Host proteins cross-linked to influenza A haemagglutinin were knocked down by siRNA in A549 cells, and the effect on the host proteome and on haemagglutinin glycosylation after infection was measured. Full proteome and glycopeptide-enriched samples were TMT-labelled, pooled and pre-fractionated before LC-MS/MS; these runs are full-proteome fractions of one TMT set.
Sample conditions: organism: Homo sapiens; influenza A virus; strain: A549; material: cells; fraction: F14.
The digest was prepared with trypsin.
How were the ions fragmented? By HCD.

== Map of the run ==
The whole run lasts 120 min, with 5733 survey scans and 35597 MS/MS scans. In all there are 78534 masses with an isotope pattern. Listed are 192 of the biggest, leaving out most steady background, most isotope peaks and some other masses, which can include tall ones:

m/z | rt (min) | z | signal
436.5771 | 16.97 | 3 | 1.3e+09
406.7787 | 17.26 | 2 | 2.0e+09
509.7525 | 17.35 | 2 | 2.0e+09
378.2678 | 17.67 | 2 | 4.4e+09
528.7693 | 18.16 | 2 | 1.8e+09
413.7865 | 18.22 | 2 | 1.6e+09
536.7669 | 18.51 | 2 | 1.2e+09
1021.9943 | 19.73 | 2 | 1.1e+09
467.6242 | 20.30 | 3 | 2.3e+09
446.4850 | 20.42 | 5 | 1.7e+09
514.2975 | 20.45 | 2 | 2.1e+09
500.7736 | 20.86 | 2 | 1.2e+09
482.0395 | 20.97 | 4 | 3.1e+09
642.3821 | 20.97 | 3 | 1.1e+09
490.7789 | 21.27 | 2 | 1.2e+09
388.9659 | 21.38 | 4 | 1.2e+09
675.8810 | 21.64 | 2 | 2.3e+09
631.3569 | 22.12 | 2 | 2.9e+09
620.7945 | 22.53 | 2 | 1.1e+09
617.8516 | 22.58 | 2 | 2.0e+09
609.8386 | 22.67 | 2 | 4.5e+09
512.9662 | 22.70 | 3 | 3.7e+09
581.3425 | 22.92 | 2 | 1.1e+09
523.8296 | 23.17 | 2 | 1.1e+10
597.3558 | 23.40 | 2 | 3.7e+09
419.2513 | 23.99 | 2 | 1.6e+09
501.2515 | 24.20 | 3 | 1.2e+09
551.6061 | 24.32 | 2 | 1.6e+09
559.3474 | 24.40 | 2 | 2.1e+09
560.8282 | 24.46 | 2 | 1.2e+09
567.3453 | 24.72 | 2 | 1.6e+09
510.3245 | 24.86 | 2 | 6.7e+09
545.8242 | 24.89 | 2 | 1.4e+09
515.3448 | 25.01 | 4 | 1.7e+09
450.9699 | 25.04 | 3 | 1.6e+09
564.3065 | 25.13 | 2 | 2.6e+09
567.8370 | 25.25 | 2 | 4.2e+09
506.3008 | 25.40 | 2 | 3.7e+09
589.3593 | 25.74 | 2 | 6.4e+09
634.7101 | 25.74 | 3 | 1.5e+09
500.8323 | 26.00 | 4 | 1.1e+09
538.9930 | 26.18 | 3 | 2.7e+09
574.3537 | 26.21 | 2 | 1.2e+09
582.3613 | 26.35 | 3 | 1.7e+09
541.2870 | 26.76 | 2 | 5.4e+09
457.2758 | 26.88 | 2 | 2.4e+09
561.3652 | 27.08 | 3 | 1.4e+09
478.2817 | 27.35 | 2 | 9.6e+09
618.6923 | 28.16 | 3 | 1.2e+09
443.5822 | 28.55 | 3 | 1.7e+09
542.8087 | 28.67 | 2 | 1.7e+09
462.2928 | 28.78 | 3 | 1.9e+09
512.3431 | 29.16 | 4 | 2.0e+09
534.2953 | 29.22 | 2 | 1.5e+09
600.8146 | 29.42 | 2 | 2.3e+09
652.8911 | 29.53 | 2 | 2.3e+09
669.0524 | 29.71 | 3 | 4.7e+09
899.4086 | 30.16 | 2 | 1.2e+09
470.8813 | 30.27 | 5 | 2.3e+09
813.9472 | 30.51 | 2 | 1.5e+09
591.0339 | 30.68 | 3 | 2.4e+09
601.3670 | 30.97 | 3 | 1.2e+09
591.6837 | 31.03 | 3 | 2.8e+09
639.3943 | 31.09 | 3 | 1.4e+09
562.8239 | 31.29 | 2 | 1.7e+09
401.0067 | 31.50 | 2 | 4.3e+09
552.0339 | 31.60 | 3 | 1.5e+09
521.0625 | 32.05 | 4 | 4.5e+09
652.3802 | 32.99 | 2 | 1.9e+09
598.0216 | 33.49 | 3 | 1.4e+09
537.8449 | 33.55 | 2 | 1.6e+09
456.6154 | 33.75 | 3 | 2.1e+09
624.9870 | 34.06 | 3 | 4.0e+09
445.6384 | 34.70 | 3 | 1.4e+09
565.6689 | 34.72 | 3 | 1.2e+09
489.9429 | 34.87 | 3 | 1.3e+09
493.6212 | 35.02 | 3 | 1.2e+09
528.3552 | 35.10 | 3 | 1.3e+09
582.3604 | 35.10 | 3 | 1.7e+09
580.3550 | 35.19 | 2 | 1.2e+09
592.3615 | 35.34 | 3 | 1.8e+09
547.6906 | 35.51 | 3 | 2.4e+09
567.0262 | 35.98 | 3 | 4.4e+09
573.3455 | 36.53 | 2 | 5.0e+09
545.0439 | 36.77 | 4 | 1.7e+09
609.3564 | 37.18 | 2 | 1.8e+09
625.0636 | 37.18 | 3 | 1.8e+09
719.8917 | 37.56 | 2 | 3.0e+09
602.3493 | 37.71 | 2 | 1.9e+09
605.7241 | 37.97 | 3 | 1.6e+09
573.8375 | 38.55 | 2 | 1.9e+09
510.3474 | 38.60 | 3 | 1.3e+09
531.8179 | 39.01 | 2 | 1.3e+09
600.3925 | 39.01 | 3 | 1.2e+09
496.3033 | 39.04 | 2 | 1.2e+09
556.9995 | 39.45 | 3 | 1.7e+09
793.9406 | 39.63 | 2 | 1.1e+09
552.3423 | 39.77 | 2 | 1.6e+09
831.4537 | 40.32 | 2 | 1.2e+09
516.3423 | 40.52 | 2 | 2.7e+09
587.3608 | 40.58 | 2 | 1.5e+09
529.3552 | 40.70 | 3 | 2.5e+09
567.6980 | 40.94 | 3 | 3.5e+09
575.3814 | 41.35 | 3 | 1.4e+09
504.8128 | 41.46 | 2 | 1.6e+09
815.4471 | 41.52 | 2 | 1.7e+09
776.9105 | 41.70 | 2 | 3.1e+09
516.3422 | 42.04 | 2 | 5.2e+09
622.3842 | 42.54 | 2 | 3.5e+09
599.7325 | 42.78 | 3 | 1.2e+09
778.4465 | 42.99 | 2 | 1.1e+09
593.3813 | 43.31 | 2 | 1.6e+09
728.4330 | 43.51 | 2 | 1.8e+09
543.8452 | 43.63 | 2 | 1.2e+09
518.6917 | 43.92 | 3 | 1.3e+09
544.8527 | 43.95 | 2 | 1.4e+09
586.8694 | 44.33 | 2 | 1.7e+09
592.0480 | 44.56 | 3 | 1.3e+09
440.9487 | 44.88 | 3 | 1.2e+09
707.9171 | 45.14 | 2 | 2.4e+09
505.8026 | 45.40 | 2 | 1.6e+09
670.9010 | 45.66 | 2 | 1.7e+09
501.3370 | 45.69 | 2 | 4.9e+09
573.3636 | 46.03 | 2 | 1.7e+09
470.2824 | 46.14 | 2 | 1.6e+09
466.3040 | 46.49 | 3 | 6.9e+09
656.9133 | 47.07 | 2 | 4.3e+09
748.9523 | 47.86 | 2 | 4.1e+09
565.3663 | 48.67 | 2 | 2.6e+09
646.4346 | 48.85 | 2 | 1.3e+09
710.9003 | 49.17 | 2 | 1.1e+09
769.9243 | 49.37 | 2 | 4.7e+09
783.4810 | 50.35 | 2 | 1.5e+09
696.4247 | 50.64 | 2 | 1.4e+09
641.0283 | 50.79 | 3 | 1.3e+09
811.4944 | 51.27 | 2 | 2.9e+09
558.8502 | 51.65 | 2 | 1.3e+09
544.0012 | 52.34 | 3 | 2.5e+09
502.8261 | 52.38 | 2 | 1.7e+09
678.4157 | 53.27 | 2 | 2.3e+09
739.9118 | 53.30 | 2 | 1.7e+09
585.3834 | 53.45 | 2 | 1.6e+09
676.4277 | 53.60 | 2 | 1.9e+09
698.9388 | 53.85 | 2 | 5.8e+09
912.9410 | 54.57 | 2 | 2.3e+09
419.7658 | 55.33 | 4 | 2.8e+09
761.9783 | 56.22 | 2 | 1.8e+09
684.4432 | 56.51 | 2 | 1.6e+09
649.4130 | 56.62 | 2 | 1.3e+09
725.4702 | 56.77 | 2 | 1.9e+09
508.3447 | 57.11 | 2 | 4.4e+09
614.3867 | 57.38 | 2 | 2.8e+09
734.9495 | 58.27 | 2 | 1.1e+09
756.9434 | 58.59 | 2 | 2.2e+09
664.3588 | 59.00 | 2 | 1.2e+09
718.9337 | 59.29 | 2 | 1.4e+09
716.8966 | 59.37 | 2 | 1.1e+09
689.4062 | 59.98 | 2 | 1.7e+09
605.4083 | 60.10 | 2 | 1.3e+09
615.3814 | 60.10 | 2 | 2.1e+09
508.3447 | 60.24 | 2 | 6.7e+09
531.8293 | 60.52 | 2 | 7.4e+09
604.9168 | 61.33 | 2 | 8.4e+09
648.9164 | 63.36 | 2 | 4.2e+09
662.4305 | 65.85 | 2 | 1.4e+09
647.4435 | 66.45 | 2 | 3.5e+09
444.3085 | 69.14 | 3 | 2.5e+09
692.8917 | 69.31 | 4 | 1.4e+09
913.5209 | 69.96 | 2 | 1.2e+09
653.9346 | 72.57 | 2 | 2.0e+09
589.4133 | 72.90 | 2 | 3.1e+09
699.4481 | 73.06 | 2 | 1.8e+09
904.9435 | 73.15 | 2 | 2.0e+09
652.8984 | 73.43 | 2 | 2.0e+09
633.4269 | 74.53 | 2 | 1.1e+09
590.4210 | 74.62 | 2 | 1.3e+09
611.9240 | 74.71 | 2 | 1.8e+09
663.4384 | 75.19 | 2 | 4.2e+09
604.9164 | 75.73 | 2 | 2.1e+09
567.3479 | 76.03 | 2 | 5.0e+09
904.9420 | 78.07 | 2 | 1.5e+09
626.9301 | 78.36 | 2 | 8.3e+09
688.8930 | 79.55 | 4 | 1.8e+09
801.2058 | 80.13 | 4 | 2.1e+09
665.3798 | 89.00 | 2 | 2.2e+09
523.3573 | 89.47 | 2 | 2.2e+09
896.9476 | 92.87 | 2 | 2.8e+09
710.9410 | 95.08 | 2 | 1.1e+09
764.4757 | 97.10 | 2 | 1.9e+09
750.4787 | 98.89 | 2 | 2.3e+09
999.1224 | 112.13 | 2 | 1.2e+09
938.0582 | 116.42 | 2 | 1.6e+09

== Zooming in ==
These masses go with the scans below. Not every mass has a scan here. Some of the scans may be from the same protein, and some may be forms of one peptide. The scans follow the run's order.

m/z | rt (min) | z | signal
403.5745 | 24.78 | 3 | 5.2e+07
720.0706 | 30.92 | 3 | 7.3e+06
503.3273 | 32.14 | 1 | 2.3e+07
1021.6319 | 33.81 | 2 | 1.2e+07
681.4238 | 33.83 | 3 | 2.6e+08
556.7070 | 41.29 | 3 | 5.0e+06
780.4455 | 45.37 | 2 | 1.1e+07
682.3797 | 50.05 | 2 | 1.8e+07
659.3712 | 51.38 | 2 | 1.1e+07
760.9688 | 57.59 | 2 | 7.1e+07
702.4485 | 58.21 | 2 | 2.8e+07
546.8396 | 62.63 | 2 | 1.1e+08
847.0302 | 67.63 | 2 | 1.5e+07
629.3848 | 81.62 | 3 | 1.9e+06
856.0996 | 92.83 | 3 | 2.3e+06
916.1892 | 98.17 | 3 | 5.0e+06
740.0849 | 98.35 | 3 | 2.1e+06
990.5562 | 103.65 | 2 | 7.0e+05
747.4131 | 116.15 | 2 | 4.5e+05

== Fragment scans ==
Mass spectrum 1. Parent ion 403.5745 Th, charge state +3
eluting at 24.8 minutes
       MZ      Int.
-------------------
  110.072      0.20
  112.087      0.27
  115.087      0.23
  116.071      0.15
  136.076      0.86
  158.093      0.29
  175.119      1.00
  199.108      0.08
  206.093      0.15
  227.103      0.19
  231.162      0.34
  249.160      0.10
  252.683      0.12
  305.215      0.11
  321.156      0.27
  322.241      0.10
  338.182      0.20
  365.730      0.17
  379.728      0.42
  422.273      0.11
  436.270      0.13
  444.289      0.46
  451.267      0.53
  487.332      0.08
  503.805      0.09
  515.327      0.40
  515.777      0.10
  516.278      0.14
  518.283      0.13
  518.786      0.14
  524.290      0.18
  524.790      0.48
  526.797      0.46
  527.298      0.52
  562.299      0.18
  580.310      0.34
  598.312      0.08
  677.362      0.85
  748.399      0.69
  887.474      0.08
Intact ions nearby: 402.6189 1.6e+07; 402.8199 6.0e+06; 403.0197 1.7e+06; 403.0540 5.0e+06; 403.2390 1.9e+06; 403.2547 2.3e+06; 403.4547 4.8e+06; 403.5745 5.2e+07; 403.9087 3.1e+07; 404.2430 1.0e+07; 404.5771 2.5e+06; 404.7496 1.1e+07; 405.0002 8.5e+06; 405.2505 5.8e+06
Identified fragments:
- y1 +R, 175.119
- y2 +Y, 338.182
- y3 +L, 451.267
- y4 +E, 580.310
- y5 +P, 677.362
- y6 +A, 748.399
- b1^2 +(tmtpro)-R, 231.162
- b4^2 +APE, 379.728
- b5^2 +L, 436.270
- y1-NH3, 158.093
- y2-NH3, 321.156
- y4-H2O, 562.299
- b2-NH3, 515.327
- internal PE-CO, 199.108
- internal PE, 227.103
- imm. R-NH3, 112.087
- imm. Y, 136.076
- whole tag, 305.215
Sequences that fit: {"(tmtpro)-RAPELYR": "99%"}
Source protein: Guanine nucleotide-exchange factor SEC12 (PREB, Q9HCU5)

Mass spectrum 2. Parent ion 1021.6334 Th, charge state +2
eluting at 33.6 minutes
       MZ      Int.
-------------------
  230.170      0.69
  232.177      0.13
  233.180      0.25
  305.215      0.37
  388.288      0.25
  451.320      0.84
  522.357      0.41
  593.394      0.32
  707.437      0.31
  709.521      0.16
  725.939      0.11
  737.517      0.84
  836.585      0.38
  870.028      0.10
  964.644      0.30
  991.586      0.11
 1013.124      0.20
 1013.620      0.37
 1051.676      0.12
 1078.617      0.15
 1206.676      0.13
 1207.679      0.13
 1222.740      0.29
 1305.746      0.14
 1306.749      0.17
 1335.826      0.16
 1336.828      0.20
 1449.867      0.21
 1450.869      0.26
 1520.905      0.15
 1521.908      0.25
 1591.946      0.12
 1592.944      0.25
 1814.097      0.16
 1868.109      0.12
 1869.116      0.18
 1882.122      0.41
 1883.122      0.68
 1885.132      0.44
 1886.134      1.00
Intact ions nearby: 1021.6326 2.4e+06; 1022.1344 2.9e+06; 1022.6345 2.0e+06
Identified fragments:
- y1 +K(tmtpro), 451.320
- y2 +A, 522.357
- y3 +A, 593.394
- y4 +N, 707.437
- y7 +GNI, 991.586
- y8 +S, 1078.617
- y9 +Q, 1206.676
- y10 +V, 1305.746
- b1 +(tmtpro)-K(tmtpro), 737.517
- b2 +V, 836.585
- b3 +Q, 964.644
- b4 +S, 1051.676
- b6 +GN, 1222.740
- b7 +I, 1335.826
- b8 +N, 1449.867
- b9 +A, 1520.905
- b10 +A, 1591.946
- a1, 709.521
- parent-NH3^2, 1013.124
- whole tag, 305.215
- parent-NH3^2 iso1, 1013.620
- y9 iso1, 1207.679
- y10 iso1, 1306.749
- b7 iso1, 1336.828
- b8 iso1, 1450.869
- b9 iso1, 1521.908
Sequences that fit: {"(tmtpro)-K(tmtpro)VQSGNINAAK(tmtpro)": "99%"}
Source protein: T-complex protein 1 subunit gamma (CCT3, P49368)

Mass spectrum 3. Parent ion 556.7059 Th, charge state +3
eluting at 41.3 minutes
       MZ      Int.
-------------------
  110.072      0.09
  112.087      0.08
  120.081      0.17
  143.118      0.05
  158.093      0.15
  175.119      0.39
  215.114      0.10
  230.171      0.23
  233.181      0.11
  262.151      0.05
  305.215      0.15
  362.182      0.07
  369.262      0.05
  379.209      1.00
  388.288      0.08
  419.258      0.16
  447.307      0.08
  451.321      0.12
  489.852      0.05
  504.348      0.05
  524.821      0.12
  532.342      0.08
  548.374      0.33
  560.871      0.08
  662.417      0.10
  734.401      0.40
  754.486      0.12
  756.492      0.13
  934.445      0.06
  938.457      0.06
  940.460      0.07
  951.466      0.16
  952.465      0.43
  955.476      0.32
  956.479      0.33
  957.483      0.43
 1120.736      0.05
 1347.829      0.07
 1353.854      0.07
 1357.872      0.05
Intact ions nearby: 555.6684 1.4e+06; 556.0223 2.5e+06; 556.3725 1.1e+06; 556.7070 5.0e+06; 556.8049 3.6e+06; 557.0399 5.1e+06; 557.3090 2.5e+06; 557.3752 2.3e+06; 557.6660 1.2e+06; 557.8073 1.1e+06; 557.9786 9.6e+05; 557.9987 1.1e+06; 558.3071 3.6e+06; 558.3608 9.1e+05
Identified fragments:
- y1 +K(tmtpro), 451.321
- y2 +P, 548.374
- y3 +N, 662.417
- b1^2 +(tmtpro)-K(tmtpro), 369.262
- b3^2 +VG, 447.307
- b5 +IN, 1120.736
- b5^2, 560.871
- whole tag, 305.215
Sequences that fit: {"(tmtpro)-K(tmtpro)VGINPK(tmtpro)": "90%"}
Source protein: Ceramide glucosyltransferase (UGCG, Q16739)

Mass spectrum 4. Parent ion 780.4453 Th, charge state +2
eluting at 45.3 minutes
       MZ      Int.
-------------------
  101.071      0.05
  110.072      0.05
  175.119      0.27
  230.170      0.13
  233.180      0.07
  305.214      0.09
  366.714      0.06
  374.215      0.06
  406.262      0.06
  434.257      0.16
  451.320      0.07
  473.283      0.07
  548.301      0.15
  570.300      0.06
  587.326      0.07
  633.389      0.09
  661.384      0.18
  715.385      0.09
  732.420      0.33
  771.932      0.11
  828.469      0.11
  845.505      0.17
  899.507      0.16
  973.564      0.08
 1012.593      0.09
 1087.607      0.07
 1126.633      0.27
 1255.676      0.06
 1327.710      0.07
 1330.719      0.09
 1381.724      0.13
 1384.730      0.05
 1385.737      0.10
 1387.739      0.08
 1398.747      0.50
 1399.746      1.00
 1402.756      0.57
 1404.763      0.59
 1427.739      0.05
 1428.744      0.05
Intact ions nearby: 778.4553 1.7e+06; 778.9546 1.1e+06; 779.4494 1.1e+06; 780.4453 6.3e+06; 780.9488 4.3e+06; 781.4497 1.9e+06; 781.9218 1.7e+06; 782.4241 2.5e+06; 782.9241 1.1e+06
Identified fragments:
- y1 +R, 175.119
- y3 +QA, 374.215
- y4 +V, 473.283
- y5 +N, 587.326
- y6 +Q, 715.385
- y7 +L, 828.469
- y8 +A, 899.507
- y9 +L, 1012.593
- y10 +N, 1126.633
- b1 +(tmtpro)-E, 434.257
- b2 +N, 548.301
- b3 +L, 661.384
- b4 +A, 732.420
- b5 +L, 845.505
- b6 +Q, 973.564
- b7 +N, 1087.607
- y5-NH3, 570.300
- a1, 406.262
- a3, 633.389
- parent-NH3^2, 771.932
- imm. Q, 101.071
- whole tag, 305.214
Sequences that fit: {"(tmtpro)-ENLALQNVQAR": "99%"}
Source protein: Glutamine-dependent NAD(+) synthetase (NADSYN1, Q6IA69)

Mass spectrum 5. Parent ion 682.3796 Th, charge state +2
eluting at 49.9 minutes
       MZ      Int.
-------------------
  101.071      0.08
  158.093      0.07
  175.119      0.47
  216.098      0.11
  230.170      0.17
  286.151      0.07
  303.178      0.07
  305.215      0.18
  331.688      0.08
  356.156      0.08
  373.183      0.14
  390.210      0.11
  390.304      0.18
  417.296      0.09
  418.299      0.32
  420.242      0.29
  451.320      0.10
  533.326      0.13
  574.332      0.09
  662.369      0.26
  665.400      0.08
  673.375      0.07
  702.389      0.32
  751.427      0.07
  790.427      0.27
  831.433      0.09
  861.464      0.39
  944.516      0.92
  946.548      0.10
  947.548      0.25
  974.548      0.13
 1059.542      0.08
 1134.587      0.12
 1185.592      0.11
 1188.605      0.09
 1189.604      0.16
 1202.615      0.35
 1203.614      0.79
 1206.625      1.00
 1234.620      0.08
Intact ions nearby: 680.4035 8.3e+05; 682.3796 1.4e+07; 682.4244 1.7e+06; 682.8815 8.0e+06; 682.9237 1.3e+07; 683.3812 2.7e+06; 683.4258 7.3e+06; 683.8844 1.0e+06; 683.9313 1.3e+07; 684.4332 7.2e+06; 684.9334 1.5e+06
Identified fragments:
- y1 +R, 175.119
- y2 +Q, 303.178
- y3 +S, 390.210
- y5 +AI, 574.332
- y6 +Q, 702.389
- y7 +E, 831.433
- y8 +L, 944.516
- b1 +(tmtpro)-D, 420.242
- b2 +L, 533.326
- b3 +E, 662.369
- b4 +Q, 790.427
- b5 +A, 861.464
- b6 +I, 974.548
- y1-NH3, 158.093
- y2-NH3, 286.151
- y3-NH3, 373.183
- a6, 946.548
- parent-H2O^2, 673.375
- internal SQ, 216.098
- imm. Q, 101.071
- whole tag, 305.215
Sequences that fit: {"(tmtpro)-DLEQAISQR": "99%"}
Source protein: Transcription factor p65 (RELA, Q04206)

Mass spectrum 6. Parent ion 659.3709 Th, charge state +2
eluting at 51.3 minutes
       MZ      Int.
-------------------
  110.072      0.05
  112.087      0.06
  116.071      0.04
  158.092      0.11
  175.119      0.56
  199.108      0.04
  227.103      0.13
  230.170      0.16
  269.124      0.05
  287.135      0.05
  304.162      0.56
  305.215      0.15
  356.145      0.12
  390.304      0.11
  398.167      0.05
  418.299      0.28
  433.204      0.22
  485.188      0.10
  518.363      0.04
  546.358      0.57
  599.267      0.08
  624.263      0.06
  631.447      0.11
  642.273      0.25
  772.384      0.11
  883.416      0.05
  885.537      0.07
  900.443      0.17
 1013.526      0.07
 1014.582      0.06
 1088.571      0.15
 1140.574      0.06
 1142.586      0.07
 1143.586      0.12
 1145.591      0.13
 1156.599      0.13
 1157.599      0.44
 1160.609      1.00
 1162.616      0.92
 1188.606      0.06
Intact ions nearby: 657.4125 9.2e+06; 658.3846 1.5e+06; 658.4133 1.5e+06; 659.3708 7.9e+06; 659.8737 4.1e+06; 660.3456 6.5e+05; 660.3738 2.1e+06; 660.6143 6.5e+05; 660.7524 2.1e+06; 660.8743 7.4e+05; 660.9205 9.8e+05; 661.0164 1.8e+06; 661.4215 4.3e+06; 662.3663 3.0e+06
Identified fragments:
- y1 +R, 175.119
- y2 +E, 304.162
- y3 +E, 433.204
- y6 +IPE, 772.384
- y7 +Q, 900.443
- b1 +(tmtpro)-L, 418.299
- b2 +Q, 546.358
- b5 +IPE, 885.537
- b6 +E, 1014.582
- y1-NH3, 158.092
- y2-NH3, 287.135
- y5-NH3, 642.273
- y7-NH3, 883.416
- a1, 390.304
- a2, 518.363
- a3, 631.447
- internal PE-CO, 199.108
- internal PE, 227.103
- internal PEE, 356.145
- internal PEEE, 485.188
- imm. R-NH3, 112.087
- whole tag, 305.215
Sequences that fit: {"(tmtpro)-LQIPEEER": "98%"}
Source protein: Protein regulator of cytokinesis 1 (PRC1, O43663)

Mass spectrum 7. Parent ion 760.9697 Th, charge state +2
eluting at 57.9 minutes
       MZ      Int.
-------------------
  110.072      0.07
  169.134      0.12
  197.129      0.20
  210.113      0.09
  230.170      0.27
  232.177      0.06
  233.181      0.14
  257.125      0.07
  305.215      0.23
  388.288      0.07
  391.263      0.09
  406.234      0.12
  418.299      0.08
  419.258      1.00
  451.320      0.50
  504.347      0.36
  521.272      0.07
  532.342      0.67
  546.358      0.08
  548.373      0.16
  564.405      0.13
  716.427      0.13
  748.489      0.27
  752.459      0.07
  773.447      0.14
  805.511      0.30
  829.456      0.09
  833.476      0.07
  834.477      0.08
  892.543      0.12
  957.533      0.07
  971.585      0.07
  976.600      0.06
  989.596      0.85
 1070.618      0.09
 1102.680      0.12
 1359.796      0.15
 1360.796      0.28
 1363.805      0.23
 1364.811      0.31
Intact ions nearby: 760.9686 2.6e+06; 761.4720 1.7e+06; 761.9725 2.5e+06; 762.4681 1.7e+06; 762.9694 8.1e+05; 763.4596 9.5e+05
Identified fragments:
- y1 +K(tmtpro), 451.320
- y2 +L, 564.405
- y4 +PS, 748.489
- y5 +G, 805.511
- y6 +S, 892.543
- y7 +P, 989.596
- y8 +L, 1102.680
- b1 +(tmtpro)-N, 419.258
- b2 +L, 532.342
- b4 +PS, 716.427
- b5 +G, 773.447
- b7 +PS, 957.533
- b8 +L, 1070.618
- y7-H2O, 971.585
- a1, 391.263
- a2, 504.347
- parent-NH3^2, 752.459
- whole tag, 305.215
Sequences that fit: {"(tmtpro)-NLPSGPSLK(tmtpro)": "99%"}
Source protein: DNA-directed RNA polymerase I subunit RPA2 (POLR1B, Q9H9Y6)

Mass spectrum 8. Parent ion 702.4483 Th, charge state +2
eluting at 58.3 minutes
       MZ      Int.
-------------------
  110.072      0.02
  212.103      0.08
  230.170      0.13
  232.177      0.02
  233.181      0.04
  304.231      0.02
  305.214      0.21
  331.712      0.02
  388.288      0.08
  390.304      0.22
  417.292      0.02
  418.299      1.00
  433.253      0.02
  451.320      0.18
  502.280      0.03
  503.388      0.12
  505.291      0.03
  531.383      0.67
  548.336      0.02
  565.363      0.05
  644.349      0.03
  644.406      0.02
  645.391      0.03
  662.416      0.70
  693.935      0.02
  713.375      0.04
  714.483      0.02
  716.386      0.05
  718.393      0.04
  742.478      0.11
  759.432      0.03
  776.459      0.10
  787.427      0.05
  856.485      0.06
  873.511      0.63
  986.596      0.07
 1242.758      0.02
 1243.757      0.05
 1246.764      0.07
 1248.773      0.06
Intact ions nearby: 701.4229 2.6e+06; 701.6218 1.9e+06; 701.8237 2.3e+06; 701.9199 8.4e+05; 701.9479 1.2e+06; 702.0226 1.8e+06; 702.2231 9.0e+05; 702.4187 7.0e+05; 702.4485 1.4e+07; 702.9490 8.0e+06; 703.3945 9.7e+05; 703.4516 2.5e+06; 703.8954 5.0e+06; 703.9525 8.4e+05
Identified fragments:
- y1 +K(tmtpro), 451.320
- y2 +N, 565.363
- y3 +P, 662.416
- y4 +N, 776.459
- y5 +P, 873.511
- y6 +I, 986.596
- b1 +(tmtpro)-L, 418.299
- b2 +I, 531.383
- b4 +PN, 742.478
- y2-NH3, 548.336
- y3-H2O, 644.406
- y3-NH3, 645.391
- y4-NH3, 759.432
- y5-NH3, 856.485
- a1, 390.304
- a2, 503.388
- a4, 714.483
- parent-NH3^2, 693.935
- internal PN, 212.103
- whole tag, 305.214
Sequences that fit: {"(tmtpro)-LIPNPNK(tmtpro)": "99%"}
Source protein: Ribonuclease P protein subunit p38 (RPP38, P78345)

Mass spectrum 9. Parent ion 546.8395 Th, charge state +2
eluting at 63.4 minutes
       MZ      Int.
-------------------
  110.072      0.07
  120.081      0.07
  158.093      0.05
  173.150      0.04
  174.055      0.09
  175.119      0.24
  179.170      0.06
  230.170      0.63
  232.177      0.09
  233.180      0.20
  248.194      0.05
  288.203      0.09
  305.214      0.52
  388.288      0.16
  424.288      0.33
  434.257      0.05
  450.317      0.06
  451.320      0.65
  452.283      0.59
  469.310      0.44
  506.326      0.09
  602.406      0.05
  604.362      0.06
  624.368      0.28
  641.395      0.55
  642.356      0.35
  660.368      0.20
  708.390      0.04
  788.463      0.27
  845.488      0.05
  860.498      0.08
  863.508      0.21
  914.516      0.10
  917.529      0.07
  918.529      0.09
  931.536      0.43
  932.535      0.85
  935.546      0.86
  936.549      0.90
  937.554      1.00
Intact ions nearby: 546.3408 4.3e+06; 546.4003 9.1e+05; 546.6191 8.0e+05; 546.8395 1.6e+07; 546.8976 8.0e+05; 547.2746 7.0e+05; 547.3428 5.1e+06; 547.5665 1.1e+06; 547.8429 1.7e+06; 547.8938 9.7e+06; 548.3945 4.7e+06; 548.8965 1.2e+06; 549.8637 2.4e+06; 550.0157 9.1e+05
Identified fragments: none
Sequences that fit: none found

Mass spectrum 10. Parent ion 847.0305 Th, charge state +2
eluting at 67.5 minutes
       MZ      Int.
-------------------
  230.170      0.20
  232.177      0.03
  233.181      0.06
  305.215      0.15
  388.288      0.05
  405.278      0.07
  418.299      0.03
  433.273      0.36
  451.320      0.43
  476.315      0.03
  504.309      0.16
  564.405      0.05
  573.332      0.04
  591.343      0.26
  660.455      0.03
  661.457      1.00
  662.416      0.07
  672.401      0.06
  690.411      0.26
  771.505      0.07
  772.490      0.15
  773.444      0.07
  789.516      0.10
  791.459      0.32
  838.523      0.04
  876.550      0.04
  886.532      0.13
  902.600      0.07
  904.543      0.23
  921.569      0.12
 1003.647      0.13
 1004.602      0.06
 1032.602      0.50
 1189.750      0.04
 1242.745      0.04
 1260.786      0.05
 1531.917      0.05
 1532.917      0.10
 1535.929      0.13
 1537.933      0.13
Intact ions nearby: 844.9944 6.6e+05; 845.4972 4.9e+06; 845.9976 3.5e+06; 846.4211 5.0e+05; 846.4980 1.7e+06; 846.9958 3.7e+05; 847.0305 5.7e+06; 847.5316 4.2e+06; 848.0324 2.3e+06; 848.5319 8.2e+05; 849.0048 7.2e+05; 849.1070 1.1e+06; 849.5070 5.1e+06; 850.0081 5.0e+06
Identified fragments:
- y1 +K(tmtpro), 451.320
- y2 +L, 564.405
- y3 +P, 661.457
- y4 +Q, 789.516
- y5 +L, 902.600
- y6 +T, 1003.647
- y8 +SV, 1189.750
- y9 +A, 1260.786
- b1 +(tmtpro)-Q, 433.273
- b2 +A, 504.309
- b3 +S, 591.343
- b4 +V, 690.411
- b5 +T, 791.459
- b6 +L, 904.543
- b7 +Q, 1032.602
- b9 +PL, 1242.745
- y4-H2O, 771.505
- y4-NH3, 772.490
- b3-H2O, 573.332
- b4-H2O, 672.401
- b5-H2O, 773.444
- b6-H2O, 886.532
- a1, 405.278
- a2, 476.315
- a4, 662.416
- a6, 876.550
- a7, 1004.602
- parent-NH3^2, 838.523
- whole tag, 305.215
Sequences that fit: {"(tmtpro)-QASVTLQPLK(tmtpro)": "99%"}
Source protein: Ribonuclease P protein subunit p38 (RPP38, P78345)

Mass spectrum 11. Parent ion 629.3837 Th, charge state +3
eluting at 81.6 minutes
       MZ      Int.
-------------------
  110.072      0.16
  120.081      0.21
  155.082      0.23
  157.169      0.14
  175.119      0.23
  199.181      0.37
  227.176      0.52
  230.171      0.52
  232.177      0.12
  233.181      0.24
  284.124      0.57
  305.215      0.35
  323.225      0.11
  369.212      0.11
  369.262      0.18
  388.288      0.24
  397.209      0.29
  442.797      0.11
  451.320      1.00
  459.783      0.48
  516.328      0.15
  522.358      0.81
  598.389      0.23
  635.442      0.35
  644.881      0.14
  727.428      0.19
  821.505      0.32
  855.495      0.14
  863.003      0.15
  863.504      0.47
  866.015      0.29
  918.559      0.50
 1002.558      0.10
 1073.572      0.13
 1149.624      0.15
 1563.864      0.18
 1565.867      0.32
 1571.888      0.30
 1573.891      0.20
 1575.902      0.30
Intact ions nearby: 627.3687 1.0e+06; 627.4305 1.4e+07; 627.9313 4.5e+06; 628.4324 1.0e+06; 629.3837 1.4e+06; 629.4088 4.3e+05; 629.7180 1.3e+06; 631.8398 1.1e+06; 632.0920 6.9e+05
Identified fragments:
- y1 +K(tmtpro), 451.320
- y2 +F, 598.389
- y3 +E, 727.428
- y4 +Q, 855.495
- y5 +F, 1002.558
- y6 +F, 1149.624
- b1^2 +(tmtpro)-K(tmtpro), 369.262
- b2^2 +F, 442.797
- b3^2 +F, 516.328
- b5^2 +QE, 644.881
- imm. F, 120.081
- whole tag, 305.215
Sequences that fit: {"(tmtpro)-K(tmtpro)FFQEFK(tmtpro)": "99%"}
Source protein: UBX domain-containing protein 6 (UBXN6, Q9BZV1)

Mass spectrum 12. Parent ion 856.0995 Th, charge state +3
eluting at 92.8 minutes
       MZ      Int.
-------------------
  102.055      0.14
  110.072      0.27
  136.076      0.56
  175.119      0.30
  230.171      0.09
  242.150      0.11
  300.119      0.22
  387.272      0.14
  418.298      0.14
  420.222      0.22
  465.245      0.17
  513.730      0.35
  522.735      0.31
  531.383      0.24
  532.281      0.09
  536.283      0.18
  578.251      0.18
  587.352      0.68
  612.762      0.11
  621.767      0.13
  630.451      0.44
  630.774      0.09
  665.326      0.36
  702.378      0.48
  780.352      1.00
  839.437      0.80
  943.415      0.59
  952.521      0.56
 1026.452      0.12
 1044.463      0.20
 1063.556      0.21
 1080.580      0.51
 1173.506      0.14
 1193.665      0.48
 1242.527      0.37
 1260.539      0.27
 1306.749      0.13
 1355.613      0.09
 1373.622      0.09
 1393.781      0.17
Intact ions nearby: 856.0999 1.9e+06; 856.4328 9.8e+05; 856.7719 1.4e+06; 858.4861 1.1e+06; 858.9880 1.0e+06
Identified fragments:
- y1 +R, 175.119
- y3 +IV, 387.272
- y5 +AE, 587.352
- y6 +D, 702.378
- y7 +H, 839.437
- y7^2, 420.222
- y8 +L, 952.521
- y9 +Q, 1080.580
- y10 +L, 1193.665
- y11 +L, 1306.749
- y12 +S, 1393.781
- b1 +(tmtpro)-C(cam), 465.245
- b2 +A, 536.283
- b3 +E, 665.326
- b4 +D, 780.352
- b5 +Y, 943.415
- b6 +T, 1044.463
- b7 +E, 1173.506
- b8 +S, 1260.539
- b9 +L, 1373.622
- y9-NH3, 1063.556
- y9-NH3^2, 532.281
- b6-H2O, 1026.452
- b8-H2O, 1242.527
- b9-H2O, 1355.613
- internal LQ, 242.150
- imm. E, 102.055
- imm. H, 110.072
- imm. Y, 136.076
Sequences that fit: {"(tmtpro)-C(cam)AEDYTESLLQLHDAEIVR": "99%"}
Source protein: Protein regulator of cytokinesis 1 (PRC1, O43663)

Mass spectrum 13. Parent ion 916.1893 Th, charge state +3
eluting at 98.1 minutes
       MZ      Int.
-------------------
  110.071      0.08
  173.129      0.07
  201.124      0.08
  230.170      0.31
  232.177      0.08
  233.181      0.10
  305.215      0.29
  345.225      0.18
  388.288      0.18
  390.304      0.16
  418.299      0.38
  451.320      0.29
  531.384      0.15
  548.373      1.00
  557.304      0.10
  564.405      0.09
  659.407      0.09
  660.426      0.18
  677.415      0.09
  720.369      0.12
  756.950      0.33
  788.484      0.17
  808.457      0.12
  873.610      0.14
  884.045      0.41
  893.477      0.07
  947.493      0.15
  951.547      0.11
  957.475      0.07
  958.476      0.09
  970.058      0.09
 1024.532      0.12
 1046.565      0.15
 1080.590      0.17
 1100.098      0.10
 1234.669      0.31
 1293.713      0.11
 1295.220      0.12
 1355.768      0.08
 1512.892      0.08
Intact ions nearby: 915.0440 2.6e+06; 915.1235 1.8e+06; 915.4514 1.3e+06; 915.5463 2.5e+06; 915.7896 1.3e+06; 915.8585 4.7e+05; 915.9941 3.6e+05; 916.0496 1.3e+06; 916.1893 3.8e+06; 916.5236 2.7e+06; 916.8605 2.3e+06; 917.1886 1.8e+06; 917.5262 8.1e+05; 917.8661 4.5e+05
Identified fragments:
- y1 +K(tmtpro), 451.320
- y2 +P, 548.373
- y3 +E, 677.415
- y4 +M, 808.457
- y6 +SE, 1024.532
- y8 +PL, 1234.669
- b1 +(tmtpro)-I, 418.299
- b2 +L, 531.384
- b3 +E, 660.426
- b4 +Q, 788.484
- b5 +Y, 951.547
- b6 +E, 1080.590
- b7 +K(tmtpro), 1512.892
- b7^2, 756.950
- b11^2, 970.058
- b13^2 +ME, 1100.098
- y3-H2O, 659.407
- a1, 390.304
- internal LS-CO, 173.129
- internal LS, 201.124
- whole tag, 305.215
Sequences that fit: {"(tmtpro)-ILEQYEK(tmtpro)PLSEMEPK(tmtpro)": "99%"}
Source protein: Rho guanine nucleotide exchange factor 10 (ARHGEF10, O15013)

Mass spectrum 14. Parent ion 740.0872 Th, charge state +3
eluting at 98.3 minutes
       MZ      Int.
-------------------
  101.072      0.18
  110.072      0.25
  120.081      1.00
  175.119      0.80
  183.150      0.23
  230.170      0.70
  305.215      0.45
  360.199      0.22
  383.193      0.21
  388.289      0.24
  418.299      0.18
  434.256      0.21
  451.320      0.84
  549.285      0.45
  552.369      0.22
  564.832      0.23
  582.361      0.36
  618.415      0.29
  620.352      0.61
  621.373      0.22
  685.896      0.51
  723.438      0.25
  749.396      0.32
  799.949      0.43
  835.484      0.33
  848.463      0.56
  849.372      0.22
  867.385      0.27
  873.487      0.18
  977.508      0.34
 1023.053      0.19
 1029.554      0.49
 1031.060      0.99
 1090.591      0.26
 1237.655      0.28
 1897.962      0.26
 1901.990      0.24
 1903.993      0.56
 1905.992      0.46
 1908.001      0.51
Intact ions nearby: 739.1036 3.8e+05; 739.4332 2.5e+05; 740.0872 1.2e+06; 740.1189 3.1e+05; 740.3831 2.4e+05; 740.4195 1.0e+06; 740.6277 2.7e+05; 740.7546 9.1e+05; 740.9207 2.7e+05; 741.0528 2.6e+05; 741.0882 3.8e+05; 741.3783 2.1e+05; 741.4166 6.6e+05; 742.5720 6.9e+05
Identified fragments:
- y1 +R, 175.119
- y3 +GQ, 360.199
- y5 +FL, 620.352
- y6 +E, 749.396
- y7 +V, 848.463
- y8 +E, 977.508
- y9 +L, 1090.591
- y10 +F, 1237.655
- y11^2 +K(tmtpro), 835.484
- b1 +(tmtpro)-E, 434.256
- b2 +D, 549.285
- b4^2 +K(tmtpro)F, 564.832
- b5^2 +L, 621.373
- b6^2 +E, 685.896
- b8^2 +VE, 799.949
- b9^2 +F, 873.487
- imm. Q, 101.072
- imm. F, 120.081
- whole tag, 305.215
Sequences that fit: {"(tmtpro)-EDK(tmtpro)FLEVEFLGQR": "99%"}
Source protein: Isoform 2 of SWI/SNF-related matrix-associated actin-dependent regulator of chromatin subfamily A member 1 (SMARCA1, P28370-1)

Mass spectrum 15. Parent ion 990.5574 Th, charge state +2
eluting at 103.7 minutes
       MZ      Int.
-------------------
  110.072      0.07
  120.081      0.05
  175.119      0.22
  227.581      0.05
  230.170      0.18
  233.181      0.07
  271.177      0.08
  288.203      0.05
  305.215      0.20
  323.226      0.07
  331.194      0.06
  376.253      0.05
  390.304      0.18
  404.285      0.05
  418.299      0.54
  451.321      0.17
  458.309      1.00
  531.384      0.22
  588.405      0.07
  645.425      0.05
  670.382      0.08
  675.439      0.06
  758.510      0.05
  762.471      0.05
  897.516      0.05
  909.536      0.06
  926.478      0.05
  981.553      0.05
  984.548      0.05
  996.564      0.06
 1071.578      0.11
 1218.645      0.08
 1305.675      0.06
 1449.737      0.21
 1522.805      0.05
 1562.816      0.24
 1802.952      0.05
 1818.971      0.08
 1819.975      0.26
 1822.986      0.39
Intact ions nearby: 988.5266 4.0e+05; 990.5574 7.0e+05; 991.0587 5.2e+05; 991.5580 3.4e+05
Identified fragments:
- y1 +R, 175.119
- y2 +I, 288.203
- y4 +GI, 458.309
- y9, 897.516
- y10 +S, 984.548
- y11 +S, 1071.578
- y12 +F, 1218.645
- y13 +S, 1305.675
- y15 +GS, 1449.737
- y16 +L, 1562.816
- b1 +(tmtpro)-L, 418.299
- b2 +L, 531.384
- b3 +G, 588.405
- b4 +S, 675.439
- b5 +S, 762.471
- b6 +F, 909.536
- b7 +S, 996.564
- b13, 1522.805
- y2-NH3, 271.177
- a1, 390.304
- parent-H2O^2, 981.553
- imm. F, 120.081
- whole tag, 305.215
Sequences that fit: {"(tmtpro)-LLGSSFSSGPVADGIIR": "99%"}
Source protein: Protein sprouty homolog 2 (SPRY2, O43597)

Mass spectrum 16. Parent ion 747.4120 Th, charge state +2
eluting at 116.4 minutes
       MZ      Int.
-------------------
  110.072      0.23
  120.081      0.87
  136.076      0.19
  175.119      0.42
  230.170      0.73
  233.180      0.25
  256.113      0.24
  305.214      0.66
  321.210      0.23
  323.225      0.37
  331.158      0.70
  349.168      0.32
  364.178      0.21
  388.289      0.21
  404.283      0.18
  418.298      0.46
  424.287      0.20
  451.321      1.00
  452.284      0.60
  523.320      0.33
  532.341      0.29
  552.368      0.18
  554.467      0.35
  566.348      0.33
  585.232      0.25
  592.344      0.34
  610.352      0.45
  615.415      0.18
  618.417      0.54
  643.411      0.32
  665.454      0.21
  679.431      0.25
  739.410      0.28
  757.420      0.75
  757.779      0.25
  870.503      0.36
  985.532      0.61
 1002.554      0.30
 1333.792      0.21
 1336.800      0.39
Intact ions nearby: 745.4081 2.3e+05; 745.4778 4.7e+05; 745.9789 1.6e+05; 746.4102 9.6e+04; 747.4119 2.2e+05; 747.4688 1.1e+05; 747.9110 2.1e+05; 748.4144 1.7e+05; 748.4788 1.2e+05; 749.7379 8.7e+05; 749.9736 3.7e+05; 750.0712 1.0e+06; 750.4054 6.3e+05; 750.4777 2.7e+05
Identified fragments: none
Sequences that fit: no reliable match

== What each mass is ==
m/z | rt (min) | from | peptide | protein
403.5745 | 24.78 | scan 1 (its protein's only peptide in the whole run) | (tmtpro)-RAPELYR | PREB (rests on one peptide)
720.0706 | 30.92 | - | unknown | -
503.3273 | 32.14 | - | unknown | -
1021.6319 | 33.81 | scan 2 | (tmtpro)-K(tmtpro)VQSGNINAAK(tmtpro) | CCT3
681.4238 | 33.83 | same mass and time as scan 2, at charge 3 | (tmtpro)-K(tmtpro)VQSGNINAAK(tmtpro) | CCT3
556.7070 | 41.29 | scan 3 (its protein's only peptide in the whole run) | (tmtpro)-K(tmtpro)VGINPK(tmtpro) | UGCG (rests on one peptide)
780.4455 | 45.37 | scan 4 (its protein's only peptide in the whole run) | (tmtpro)-ENLALQNVQAR | NADSYN1 (rests on one peptide)
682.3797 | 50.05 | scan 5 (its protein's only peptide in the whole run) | (tmtpro)-DLEQAISQR | RELA (rests on one peptide)
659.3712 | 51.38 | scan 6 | (tmtpro)-LQIPEEER | PRC1
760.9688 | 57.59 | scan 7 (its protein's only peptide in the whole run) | (tmtpro)-NLPSGPSLK(tmtpro) | POLR1B (rests on one peptide)
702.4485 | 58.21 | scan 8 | (tmtpro)-LIPNPNK(tmtpro) | RPP38
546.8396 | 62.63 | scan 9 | unknown | -
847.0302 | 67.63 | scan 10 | (tmtpro)-QASVTLQPLK(tmtpro) | RPP38
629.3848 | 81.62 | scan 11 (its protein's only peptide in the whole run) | (tmtpro)-K(tmtpro)FFQEFK(tmtpro) | UBXN6 (rests on one peptide)
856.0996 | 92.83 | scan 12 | (tmtpro)-C(cam)AEDYTESLLQLHDAEIVR | PRC1
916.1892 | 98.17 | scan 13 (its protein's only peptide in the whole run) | (tmtpro)-ILEQYEK(tmtpro)PLSEMEPK(tmtpro) | ARHGEF10 (rests on one peptide)
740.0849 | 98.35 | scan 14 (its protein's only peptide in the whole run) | (tmtpro)-EDK(tmtpro)FLEVEFLGQR | SMARCA1 (rests on one peptide)
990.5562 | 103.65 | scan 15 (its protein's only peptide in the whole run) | (tmtpro)-LLGSSFSSGPVADGIIR | SPRY2 (rests on one peptide)
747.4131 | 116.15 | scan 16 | unknown | -

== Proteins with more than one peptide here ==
- Scans 6 and 12: 2 peptides of Protein regulator of cytokinesis 1 (PRC1, O43663). These scans cover residues 250-257 and 322-340 of its 620 residues.
- Scans 8 and 10: 2 peptides of Ribonuclease P protein subunit p38 (RPP38, P78345). These scans cover residues 251-260 and 264-270 of its 283 residues.